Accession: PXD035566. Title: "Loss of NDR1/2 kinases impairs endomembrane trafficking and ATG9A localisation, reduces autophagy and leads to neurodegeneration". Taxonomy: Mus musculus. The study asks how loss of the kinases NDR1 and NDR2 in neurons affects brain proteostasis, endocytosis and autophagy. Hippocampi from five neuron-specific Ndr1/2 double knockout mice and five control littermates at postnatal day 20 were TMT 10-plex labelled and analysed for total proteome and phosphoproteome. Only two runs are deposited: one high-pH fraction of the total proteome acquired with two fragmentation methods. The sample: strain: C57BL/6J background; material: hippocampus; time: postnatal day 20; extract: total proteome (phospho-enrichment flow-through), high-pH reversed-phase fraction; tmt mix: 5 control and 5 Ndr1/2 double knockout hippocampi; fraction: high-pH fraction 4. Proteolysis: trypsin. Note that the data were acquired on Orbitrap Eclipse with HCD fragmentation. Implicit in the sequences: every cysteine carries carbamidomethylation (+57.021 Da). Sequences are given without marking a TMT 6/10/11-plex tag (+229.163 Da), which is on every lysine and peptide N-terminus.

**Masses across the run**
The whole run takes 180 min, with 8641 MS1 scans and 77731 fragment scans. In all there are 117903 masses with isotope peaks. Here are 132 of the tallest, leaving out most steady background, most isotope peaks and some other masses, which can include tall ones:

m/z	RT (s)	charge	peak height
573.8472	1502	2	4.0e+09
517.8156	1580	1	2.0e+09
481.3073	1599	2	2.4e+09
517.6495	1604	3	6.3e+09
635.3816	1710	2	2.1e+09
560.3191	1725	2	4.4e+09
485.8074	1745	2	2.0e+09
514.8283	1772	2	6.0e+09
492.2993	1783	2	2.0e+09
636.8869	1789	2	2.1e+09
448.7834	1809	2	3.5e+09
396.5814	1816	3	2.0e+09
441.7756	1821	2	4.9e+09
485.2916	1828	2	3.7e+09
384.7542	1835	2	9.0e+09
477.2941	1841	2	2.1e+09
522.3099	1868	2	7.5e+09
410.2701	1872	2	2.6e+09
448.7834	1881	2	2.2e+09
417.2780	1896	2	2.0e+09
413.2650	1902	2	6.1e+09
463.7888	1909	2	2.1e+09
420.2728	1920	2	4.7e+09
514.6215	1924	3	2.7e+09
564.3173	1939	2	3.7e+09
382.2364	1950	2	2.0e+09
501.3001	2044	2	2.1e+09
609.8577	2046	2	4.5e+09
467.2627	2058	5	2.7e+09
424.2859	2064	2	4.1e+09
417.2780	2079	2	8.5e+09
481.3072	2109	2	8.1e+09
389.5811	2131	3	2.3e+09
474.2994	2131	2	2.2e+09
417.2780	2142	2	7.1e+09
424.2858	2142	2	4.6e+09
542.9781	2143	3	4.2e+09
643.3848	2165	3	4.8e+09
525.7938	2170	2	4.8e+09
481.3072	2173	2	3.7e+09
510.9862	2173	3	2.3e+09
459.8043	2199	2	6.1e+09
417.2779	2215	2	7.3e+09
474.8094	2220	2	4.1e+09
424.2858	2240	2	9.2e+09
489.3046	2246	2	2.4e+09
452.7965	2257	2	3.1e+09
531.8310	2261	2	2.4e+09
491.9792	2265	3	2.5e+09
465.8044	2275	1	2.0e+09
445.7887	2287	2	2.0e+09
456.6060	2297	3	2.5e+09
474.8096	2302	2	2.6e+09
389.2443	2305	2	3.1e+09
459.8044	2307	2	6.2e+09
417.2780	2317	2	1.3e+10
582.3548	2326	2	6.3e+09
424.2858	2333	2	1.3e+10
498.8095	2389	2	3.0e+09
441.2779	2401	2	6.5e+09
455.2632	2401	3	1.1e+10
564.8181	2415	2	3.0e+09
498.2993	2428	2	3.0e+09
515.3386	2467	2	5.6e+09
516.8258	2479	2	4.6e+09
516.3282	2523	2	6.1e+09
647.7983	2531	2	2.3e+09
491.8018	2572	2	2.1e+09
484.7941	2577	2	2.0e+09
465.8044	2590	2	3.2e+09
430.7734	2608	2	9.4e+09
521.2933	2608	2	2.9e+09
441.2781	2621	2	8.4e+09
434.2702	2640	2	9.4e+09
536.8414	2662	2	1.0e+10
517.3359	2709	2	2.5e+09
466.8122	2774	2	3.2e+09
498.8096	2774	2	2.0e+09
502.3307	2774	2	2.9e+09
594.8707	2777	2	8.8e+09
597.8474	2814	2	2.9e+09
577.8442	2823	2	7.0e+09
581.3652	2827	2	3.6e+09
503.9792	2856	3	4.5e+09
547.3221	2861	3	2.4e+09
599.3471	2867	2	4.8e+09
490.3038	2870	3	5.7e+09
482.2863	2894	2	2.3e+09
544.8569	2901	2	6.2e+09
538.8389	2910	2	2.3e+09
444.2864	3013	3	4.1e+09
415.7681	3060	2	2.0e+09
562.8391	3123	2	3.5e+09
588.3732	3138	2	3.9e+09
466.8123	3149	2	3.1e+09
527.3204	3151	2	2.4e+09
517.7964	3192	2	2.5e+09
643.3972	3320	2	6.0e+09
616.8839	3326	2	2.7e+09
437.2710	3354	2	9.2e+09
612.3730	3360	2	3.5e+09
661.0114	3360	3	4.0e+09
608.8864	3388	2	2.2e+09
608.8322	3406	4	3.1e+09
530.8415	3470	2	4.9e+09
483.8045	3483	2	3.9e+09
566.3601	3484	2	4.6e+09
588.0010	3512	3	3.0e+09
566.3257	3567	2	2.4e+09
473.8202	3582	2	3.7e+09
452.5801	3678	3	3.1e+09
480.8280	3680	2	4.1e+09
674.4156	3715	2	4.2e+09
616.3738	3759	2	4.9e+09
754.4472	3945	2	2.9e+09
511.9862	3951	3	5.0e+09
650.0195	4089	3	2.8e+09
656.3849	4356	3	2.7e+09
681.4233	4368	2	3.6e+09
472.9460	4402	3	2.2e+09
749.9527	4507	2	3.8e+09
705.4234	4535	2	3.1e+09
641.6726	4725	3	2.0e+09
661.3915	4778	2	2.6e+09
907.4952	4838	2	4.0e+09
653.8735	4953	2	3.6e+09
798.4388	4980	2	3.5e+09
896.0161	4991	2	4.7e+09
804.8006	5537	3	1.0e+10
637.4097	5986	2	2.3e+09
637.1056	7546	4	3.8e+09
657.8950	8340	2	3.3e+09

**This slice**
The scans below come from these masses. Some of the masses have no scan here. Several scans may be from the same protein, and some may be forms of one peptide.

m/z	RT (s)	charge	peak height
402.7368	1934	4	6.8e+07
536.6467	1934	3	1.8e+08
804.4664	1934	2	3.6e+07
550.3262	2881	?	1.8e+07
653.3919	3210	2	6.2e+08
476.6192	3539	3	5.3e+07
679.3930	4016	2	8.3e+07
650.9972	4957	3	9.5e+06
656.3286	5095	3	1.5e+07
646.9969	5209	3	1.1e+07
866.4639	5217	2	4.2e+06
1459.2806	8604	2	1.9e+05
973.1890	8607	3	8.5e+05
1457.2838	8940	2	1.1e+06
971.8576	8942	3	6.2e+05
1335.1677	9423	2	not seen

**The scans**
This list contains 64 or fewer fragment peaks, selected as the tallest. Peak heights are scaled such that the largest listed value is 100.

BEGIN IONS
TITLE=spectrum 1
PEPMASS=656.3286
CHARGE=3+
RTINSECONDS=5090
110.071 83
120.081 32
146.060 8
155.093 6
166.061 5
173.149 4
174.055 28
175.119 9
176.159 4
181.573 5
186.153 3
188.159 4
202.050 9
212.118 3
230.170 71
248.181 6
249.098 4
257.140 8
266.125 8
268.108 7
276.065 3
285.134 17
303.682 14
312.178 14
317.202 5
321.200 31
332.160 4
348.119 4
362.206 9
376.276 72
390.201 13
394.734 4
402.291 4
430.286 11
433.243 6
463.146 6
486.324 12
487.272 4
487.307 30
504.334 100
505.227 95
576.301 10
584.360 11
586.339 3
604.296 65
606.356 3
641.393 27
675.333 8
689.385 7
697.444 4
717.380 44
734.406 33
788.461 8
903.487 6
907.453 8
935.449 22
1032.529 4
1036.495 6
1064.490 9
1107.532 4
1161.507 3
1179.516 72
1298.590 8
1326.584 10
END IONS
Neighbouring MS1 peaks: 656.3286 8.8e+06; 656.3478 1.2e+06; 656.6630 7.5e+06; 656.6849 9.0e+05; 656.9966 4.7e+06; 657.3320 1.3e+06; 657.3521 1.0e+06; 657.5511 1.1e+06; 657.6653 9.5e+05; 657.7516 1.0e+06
What each peak is:
376.276 y1+
504.334 y2+
641.393 y3+
321.200 y3++
788.461 y4+
394.734 y4++
903.487 y5+
1032.529 y6+
390.201 b1+
505.227 b2+
604.296 b3+
717.380 b4+
935.449 b5+
1064.490 b6+
1179.516 b7+
1326.584 b8+
486.324 y2-H2O+
487.307 y2-NH3+
1161.507 b7-H2O+
362.206 a1+
576.301 a3+
689.385 a4+
907.453 a5+
1036.495 a6+
1298.590 a8+
257.140 internal-FH-CO
266.125 internal-HQ
285.134 internal-FH
332.160 internal-LW[Dioxidation]
348.119 internal-W[Dioxidation]E
463.146 internal-W[Dioxidation]ED
110.071 imm. H
120.081 imm. F
230.170 whole tag
Shortlist: {"CDVLW[Dioxidation]EDFHQK": "90%"}
Protein: Amphiphysin (Amph, Q7TQF7)

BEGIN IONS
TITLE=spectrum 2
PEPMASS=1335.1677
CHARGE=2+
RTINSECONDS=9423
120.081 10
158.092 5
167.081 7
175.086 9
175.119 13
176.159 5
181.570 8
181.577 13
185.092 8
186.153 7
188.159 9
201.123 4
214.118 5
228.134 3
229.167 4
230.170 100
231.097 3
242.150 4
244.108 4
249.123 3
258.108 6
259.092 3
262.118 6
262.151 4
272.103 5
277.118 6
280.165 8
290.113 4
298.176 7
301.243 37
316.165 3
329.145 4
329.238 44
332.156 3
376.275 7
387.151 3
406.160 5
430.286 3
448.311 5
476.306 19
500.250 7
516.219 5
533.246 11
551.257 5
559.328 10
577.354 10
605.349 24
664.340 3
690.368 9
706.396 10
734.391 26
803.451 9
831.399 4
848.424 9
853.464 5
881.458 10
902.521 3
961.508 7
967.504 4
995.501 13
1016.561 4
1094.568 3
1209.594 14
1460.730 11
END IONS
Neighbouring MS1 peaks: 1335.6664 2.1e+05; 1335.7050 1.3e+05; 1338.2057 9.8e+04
What each peak is:
175.119 y1+
262.151 y2+
551.257 y4+
664.340 y5+
848.424 y7+
961.508 y8+
1460.730 y12+
329.238 b1+
476.306 b2+
605.349 b3+
734.391 b4+
881.458 b5+
995.501 b6+
1094.568 b7+
1209.594 b8+
158.092 y1-NH3+
332.156 y3-NH3+
533.246 y4-H2O+
831.399 y7-NH3+
301.243 a1+
448.311 a2+
577.354 a3+
706.396 a4+
853.464 a5+
967.504 a6+
167.081 internal-PS-H2O
185.092 internal-PS
201.123 internal-SL
214.118 internal-NV
231.097 internal-EE-CO
242.150 internal-LQ
249.123 internal-FE-CO
258.108 internal-QE
259.092 internal-EE
262.118 internal-FN
272.103 internal-W[Oxidation]S-H2O
277.118 internal-FE
280.165 internal-LPS-H2O
290.113 internal-W[Oxidation]S
298.176 internal-LPS
316.165 internal-LW[Oxidation]
329.145 internal-NVD
387.151 internal-QEE
406.160 internal-FEE
500.250 internal-PSLW[Oxidation]
120.081 imm. F
230.170 whole tag
Shortlist: {"VFEEFNVDLQEELPSLW[Oxidation]SSR": "75%", "none of these": "25%"}
Protein: Amphiphysin (Amph, Q7TQF7), if the peptide is right

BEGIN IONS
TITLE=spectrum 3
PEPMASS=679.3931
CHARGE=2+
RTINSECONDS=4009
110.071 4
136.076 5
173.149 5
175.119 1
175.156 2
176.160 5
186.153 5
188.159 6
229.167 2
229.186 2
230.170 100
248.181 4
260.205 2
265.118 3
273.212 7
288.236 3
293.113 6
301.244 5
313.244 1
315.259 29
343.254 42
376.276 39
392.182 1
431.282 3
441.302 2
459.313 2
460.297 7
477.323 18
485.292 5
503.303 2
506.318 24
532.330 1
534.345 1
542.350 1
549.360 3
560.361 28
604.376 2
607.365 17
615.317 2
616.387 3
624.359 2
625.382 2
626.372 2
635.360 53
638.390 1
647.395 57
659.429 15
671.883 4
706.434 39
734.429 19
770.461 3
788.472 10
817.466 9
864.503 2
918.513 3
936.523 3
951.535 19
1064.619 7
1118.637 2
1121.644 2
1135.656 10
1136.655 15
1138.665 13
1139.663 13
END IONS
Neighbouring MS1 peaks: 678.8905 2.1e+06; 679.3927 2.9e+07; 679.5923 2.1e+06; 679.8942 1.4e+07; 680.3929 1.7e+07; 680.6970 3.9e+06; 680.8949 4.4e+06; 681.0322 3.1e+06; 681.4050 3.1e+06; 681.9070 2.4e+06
What each peak is:
376.276 y1+
477.323 y2+
624.359 y3+
343.254 b1+
506.318 b2+
635.360 b3+
734.429 b4+
459.313 y2-H2O+
460.297 y2-NH3+
560.361 y3-CH4SO+
659.429 y4-CH4SO+
788.472 y5-CH4SO+
951.535 y6-CH4SO+
817.466 b5-CH4SO+
918.513 b6-CH4SO+
315.259 a1+
607.365 a3+
706.434 a4+
647.395 p-CH4SO++
392.182 internal-YEV
136.076 imm. Y
230.170 whole tag
Shortlist: {"LYEVM[Oxidation]TK": "99%"}
Protein: Amphiphysin (Amph, Q7TQF7)

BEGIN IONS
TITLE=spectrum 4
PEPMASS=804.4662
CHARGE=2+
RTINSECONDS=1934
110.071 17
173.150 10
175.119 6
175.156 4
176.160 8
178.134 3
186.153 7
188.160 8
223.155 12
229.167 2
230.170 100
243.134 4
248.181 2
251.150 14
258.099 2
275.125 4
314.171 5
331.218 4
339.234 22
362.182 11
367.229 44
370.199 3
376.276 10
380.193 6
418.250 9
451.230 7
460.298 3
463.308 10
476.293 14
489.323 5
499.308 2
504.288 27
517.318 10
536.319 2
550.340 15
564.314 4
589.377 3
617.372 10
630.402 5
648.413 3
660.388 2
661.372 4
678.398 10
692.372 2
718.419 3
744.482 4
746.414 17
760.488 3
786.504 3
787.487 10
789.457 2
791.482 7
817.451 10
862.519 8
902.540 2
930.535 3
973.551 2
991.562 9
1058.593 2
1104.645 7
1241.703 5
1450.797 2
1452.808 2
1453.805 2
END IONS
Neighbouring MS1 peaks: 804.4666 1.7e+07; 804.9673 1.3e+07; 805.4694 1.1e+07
What each peak is:
376.276 y1+
463.308 y2+
550.340 y3+
678.398 y4+
791.482 y5+
862.519 y6+
991.562 y7+
1104.645 y8+
1241.703 y9+
367.229 b1+
504.288 b2+
617.372 b3+
746.414 b4+
817.451 b5+
930.535 b6+
1058.593 b7+
660.388 y4-H2O+
661.372 y4-NH3+
973.551 y7-H2O+
564.314 b8-H2O++
339.234 a1+
476.293 a2+
589.377 a3+
718.419 a4+
789.457 a5+
902.540 a6+
223.155 internal-HL-CO
243.134 internal-LE
251.150 internal-HL
314.171 internal-LEA
362.182 internal-HLE-H2O
380.193 internal-HLE
451.230 internal-HLEA
110.071 imm. H
230.170 whole tag
Shortlist: {"HHLEALQSSK": "99%"}
Protein: Amphiphysin (Amph, Q7TQF7)

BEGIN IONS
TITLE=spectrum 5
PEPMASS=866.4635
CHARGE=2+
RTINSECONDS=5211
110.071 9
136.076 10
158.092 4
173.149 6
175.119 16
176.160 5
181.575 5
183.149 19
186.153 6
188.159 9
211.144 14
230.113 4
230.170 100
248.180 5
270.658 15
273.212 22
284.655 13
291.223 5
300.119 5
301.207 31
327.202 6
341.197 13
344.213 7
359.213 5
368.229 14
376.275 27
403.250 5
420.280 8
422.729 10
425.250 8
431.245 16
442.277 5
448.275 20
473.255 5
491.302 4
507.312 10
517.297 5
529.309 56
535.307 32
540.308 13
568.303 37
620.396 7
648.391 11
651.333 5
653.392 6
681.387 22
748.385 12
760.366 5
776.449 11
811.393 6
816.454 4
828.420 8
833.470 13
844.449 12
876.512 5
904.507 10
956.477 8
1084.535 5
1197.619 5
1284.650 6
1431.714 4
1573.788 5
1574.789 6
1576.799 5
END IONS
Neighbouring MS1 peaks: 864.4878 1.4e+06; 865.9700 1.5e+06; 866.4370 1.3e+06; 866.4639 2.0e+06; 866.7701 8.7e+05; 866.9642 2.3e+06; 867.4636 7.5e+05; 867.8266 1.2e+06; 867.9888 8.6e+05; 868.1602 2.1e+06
What each peak is:
175.119 y1+
442.277 y4+
529.309 y5+
828.420 y8+
956.477 y10+
1084.535 y11+
1197.619 y12+
1284.650 y13+
1431.714 y14+
301.207 b1+
448.275 b2+
535.307 b3+
648.391 b4+
776.449 b5+
833.470 b6+
904.507 b7+
158.092 y1-NH3+
368.229 y3-NH3+
425.250 y4-NH3+
811.393 y8-NH3+
517.297 b3-H2O+
273.212 a1+
420.280 a2+
507.312 a3+
620.396 a4+
876.512 a7+
183.149 internal-PL-CO
211.144 internal-PL
300.119 internal-PSD
230.170 whole tag
Shortlist: {"AFSIQGAPSDSGPLR": "99%"}
Protein: Amphiphysin (Amph, Q7TQF7)
Further peaks fit a co-eluting peptide: NSHLYPLIETQYCPCDK, charge 3, m/z 866.10; its peaks: y1+ 376.275, b2+ 431.245, y2+ 491.302, b3+ 568.303, y3+ 651.333, b4+ 681.387, y4+ 748.385, b5+ 844.449

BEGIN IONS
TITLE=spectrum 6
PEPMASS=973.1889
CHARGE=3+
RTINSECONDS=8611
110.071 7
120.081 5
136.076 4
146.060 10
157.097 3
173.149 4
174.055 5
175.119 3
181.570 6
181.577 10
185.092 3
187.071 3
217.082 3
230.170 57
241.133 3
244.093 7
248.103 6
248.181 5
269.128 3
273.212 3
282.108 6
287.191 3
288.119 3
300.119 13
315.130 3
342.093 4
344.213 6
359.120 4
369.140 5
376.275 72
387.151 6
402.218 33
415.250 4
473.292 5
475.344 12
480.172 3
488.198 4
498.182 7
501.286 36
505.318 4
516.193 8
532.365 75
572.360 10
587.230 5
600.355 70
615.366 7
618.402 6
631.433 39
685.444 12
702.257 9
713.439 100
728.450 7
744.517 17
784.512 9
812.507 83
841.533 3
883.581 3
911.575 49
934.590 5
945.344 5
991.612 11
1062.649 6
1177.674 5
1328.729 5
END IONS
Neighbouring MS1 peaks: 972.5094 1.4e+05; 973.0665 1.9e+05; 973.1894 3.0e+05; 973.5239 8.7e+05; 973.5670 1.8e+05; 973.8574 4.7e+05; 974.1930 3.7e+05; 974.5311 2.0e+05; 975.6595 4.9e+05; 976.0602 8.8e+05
What each peak is:
376.275 y1+
475.344 y2+
532.365 y3+
631.433 y4+
744.517 y5+
934.590 y6+
991.612 y7+
1062.649 y8+
1177.674 y9+
287.191 b1+
402.218 b2+
501.286 b3+
600.355 b4+
713.439 b5+
812.507 b6+
911.575 b7+
473.292 a3+
572.360 a4+
685.444 a5+
784.512 a6+
883.581 a7+
157.097 internal-VG
185.092 internal-PS
187.071 internal-AD
217.082 internal-SE
244.093 internal-DQ
248.103 internal-GW[Trp->Kynurenin]
282.108 internal-PSD-H2O
288.119 internal-SEA
300.119 internal-PSD
315.130 internal-ADQ
359.120 internal-DQD
387.151 internal-PSDS
516.193 internal-PSDSE
587.230 internal-PSDSEA
230.170 whole tag
Shortlist: {"GDVVLVVPSDSEADQDAGW[Trp->Kynurenin]LVGVK": "90%"}
Protein: Amphiphysin (Amph, Q7TQF7)

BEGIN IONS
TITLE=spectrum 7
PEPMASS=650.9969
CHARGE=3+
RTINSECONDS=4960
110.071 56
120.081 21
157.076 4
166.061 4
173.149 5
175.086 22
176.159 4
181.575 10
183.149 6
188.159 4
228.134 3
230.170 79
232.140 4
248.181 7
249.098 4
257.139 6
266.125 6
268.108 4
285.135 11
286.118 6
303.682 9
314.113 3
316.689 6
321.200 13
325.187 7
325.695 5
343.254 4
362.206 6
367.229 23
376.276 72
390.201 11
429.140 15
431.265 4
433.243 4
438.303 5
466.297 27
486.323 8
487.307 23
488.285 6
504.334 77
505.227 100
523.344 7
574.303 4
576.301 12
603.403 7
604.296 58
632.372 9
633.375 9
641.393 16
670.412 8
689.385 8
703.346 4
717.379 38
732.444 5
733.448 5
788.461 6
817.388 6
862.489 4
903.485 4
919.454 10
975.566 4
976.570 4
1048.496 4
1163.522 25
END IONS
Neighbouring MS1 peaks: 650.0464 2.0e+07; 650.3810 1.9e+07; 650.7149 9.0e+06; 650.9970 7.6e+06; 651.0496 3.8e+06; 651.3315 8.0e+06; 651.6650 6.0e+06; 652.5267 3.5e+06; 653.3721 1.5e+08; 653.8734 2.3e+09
Compared with scan 1, the neutral mass is about 16.00 Da lighter. The peaks in common include scan 1's b3+, b4+, y1+, y2+, y3+, y3++, y4+ and y5+. Moved by the same mass: that scan's b5+ to 919.454, b6+ to 1048.496, b7+ to 1163.522.
What each peak is:
376.276 y1+
504.334 y2+
641.393 y3+
321.200 y3++
788.461 y4+
903.485 y5+
390.201 b1+
505.227 b2+
604.296 b3+
717.379 b4+
919.454 b5+
1048.496 b6+
1163.522 b7+
486.323 y2-H2O+
487.307 y2-NH3+
362.206 a1+
576.301 a3+
689.385 a4+
257.139 internal-FH-CO
266.125 internal-HQ
285.135 internal-FH
110.071 imm. H
120.081 imm. F
230.170 whole tag
Shortlist: {"CDVLW[Oxidation]EDFHQK": "90%"}
Protein: Amphiphysin (Amph, Q7TQF7)

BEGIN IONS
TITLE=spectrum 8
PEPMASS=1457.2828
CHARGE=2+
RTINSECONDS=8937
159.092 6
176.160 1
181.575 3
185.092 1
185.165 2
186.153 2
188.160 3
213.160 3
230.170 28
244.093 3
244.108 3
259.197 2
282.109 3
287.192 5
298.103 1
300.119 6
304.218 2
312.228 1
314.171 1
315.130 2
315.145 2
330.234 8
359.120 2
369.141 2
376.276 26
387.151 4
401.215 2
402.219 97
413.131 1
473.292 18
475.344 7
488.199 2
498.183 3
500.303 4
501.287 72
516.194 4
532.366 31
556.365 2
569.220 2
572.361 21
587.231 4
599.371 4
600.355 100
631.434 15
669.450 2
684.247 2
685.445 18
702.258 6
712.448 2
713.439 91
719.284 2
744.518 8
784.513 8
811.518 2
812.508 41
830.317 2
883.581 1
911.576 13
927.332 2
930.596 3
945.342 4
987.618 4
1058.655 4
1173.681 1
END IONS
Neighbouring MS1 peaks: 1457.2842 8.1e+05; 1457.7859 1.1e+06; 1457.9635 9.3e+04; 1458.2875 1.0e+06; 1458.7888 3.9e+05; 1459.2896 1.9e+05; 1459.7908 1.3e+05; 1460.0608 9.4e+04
Relative to scan 6, this peptide measures about 3.99 Da lighter. The peaks in common include that scan's b5+, b6+, b7+, y1+, y2+, y3+, y4+ and y5+. Shifted by that mass: that scan's y6+ to 930.596, y7+ to 987.618, y8+ to 1058.655, y9+ to 1173.681.
What each peak is:
376.276 y1+
475.344 y2+
532.366 y3+
631.434 y4+
744.518 y5+
930.596 y6+
987.618 y7+
1058.655 y8+
1173.681 y9+
287.192 b1+
402.219 b2+
501.287 b3+
600.355 b4+
713.439 b5+
812.508 b6+
911.576 b7+
259.197 a1+
473.292 a3+
572.361 a4+
685.445 a5+
784.513 a6+
883.581 a7+
185.092 internal-PS
185.165 internal-VL-CO
213.160 internal-VL
244.093 internal-DQ
244.108 internal-GW
282.109 internal-PSD-H2O
300.119 internal-PSD
312.228 internal-VVL
314.171 internal-DVV
315.130 internal-ADQ
315.145 internal-AGW
359.120 internal-DQD
387.151 internal-PSDS
516.194 internal-PSDSE
587.231 internal-PSDSEA
159.092 imm. W
230.170 whole tag
Shortlist: {"GDVVLVVPSDSEADQDAGWLVGVK": "99%"}
Protein: Amphiphysin (Amph, Q7TQF7)

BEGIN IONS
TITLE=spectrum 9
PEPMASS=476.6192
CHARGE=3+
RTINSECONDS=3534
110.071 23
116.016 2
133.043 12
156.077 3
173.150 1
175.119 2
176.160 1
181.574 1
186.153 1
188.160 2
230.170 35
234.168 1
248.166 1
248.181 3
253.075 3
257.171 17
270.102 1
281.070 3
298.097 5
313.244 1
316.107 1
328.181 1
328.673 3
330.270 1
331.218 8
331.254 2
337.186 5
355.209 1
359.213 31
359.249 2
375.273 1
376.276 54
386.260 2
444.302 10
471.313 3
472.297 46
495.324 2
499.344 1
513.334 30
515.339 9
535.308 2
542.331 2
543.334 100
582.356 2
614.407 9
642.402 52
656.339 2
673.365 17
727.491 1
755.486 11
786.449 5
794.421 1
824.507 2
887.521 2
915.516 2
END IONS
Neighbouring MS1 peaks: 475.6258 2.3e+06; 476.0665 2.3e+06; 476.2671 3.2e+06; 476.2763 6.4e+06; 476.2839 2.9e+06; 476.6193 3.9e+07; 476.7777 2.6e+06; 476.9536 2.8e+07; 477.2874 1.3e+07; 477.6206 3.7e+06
What each peak is:
376.276 y1+
513.334 y2+
257.171 y2++
673.365 y3+
337.186 y3++
786.449 y4+
359.213 b1+
472.297 b2+
543.334 b3+
642.402 b4+
755.486 b5+
915.516 b6+
359.249 y1-NH3+
495.324 y2-H2O+
656.339 y3-NH3+
328.673 y3-NH3++
331.218 a1+
444.302 a2+
515.339 a3+
614.407 a4+
727.491 a5+
887.521 a6+
270.102 internal-CH-CO
298.097 internal-CH
110.071 imm. H
133.043 imm. C(cam)
230.170 whole tag
Shortlist: {"EIAVLCHK": "99%"}
Protein: Amphiphysin (Amph, Q7TQF7)

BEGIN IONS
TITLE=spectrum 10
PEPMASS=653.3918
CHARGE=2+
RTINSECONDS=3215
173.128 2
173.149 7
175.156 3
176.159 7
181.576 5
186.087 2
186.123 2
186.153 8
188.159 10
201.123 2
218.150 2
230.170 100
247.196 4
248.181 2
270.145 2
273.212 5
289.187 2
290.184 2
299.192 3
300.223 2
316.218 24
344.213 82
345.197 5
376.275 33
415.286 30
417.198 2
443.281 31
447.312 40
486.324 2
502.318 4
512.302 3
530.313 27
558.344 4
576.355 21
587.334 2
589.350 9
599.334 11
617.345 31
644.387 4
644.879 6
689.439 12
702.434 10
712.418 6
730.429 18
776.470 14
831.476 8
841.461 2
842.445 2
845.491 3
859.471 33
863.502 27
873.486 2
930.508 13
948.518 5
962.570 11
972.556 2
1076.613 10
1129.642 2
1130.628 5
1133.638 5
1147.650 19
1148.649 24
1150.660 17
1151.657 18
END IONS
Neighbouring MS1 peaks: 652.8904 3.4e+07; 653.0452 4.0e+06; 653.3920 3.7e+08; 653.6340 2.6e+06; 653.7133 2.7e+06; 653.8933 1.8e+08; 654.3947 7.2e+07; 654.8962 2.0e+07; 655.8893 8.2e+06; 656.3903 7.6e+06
What each peak is:
376.275 y1+
447.312 y2+
576.355 y3+
689.439 y4+
776.470 y5+
863.502 y6+
962.570 y7+
344.213 b1+
443.281 b2+
530.313 b3+
617.345 b4+
730.429 b5+
859.471 b6+
930.508 b7+
558.344 y3-H2O+
845.491 y6-H2O+
512.302 b3-H2O+
599.334 b4-H2O+
712.418 b5-H2O+
841.461 b6-H2O+
842.445 b6-NH3+
316.218 a1+
415.286 a2+
502.318 a3+
589.350 a4+
702.434 a5+
831.476 a6+
644.387 p-H2O++
644.879 p-NH3++
173.128 internal-SL-CO
201.123 internal-SL
417.198 internal-SSLE
230.170 whole tag
Shortlist: {"NVSSLEAK": "99%"}
Protein: Amphiphysin (Amph, Q7TQF7)

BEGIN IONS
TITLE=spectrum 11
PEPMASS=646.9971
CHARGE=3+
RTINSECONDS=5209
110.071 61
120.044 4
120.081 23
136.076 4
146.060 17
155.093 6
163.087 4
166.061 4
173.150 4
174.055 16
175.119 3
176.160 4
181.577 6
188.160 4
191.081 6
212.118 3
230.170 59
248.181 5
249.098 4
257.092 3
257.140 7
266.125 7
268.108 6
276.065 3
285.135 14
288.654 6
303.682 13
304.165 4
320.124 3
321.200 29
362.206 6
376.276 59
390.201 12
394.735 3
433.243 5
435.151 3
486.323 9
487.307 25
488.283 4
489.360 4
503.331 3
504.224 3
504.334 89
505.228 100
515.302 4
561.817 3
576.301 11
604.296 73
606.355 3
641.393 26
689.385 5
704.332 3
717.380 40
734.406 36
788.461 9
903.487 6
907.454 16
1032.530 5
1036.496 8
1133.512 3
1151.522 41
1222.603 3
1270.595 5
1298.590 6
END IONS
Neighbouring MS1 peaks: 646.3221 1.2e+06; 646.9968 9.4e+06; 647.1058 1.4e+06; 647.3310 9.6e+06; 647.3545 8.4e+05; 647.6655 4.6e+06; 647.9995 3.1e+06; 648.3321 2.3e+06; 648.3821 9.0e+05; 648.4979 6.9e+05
Relative to scan 7, this peptide measures about 12.00 Da lighter. Shared peaks include that scan's b3+, b4+, y1+, y2+, y3+, y3++, y4+ and y5+. Moved by the same mass: that scan's b5+ to 907.454, b6+ to 1036.496, b7+ to 1151.522.
What each peak is:
376.276 y1+
504.334 y2+
641.393 y3+
321.200 y3++
788.461 y4+
394.735 y4++
903.487 y5+
1032.530 y6+
1222.603 y7+
390.201 b1+
505.228 b2+
604.296 b3+
717.380 b4+
907.454 b5+
1036.496 b6+
1151.522 b7+
1298.590 b8+
486.323 y2-H2O+
487.307 y2-NH3+
1133.512 b7-H2O+
362.206 a1+
576.301 a3+
689.385 a4+
1270.595 a8+
257.140 internal-FH-CO
266.125 internal-HQ
285.135 internal-FH
304.165 internal-LW[Trp->Kynurenin]
320.124 internal-W[Trp->Kynurenin]E
435.151 internal-W[Trp->Kynurenin]ED
110.071 imm. H
120.081 imm. F
230.170 whole tag
Shortlist: {"CDVLW[Trp->Kynurenin]EDFHQK": "90%"}
Protein: Amphiphysin (Amph, Q7TQF7)

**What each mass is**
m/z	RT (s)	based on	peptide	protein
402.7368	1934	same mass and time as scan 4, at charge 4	HHLEALQSSK	Amph
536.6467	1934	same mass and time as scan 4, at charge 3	HHLEALQSSK	Amph
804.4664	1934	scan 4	HHLEALQSSK	Amph
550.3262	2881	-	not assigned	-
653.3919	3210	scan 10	NVSSLEAK	Amph
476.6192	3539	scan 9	EIAVLCHK	Amph
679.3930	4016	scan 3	LYEVM[Oxidation]TK	Amph
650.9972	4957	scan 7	CDVLW[Oxidation]EDFHQK	Amph
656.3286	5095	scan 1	CDVLW[Dioxidation]EDFHQK	Amph
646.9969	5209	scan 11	CDVLW[Trp->Kynurenin]EDFHQK	Amph
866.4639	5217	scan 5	AFSIQGAPSDSGPLR	Amph
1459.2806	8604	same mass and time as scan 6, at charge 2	GDVVLVVPSDSEADQDAGW[Trp->Kynurenin]LVGVK	Amph
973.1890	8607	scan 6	GDVVLVVPSDSEADQDAGW[Trp->Kynurenin]LVGVK	Amph
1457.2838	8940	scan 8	GDVVLVVPSDSEADQDAGWLVGVK	Amph
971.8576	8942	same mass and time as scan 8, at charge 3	GDVVLVVPSDSEADQDAGWLVGVK	Amph
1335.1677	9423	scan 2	VFEEFNVDLQEELPSLW[Oxidation]SSR (uncertain)	Amph, if the peptide is right

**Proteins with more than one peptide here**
- Scans 1, 3, 4, 5, 6, 7, 8, 9, 10 and 11: 7 peptides of Amphiphysin (Amph, Q7TQF7). These scans cover residues 102-112, 150-159, 208-215, 219-233, 242-256 and 637-660 of its 686 residues. Scan 2 may belong here too.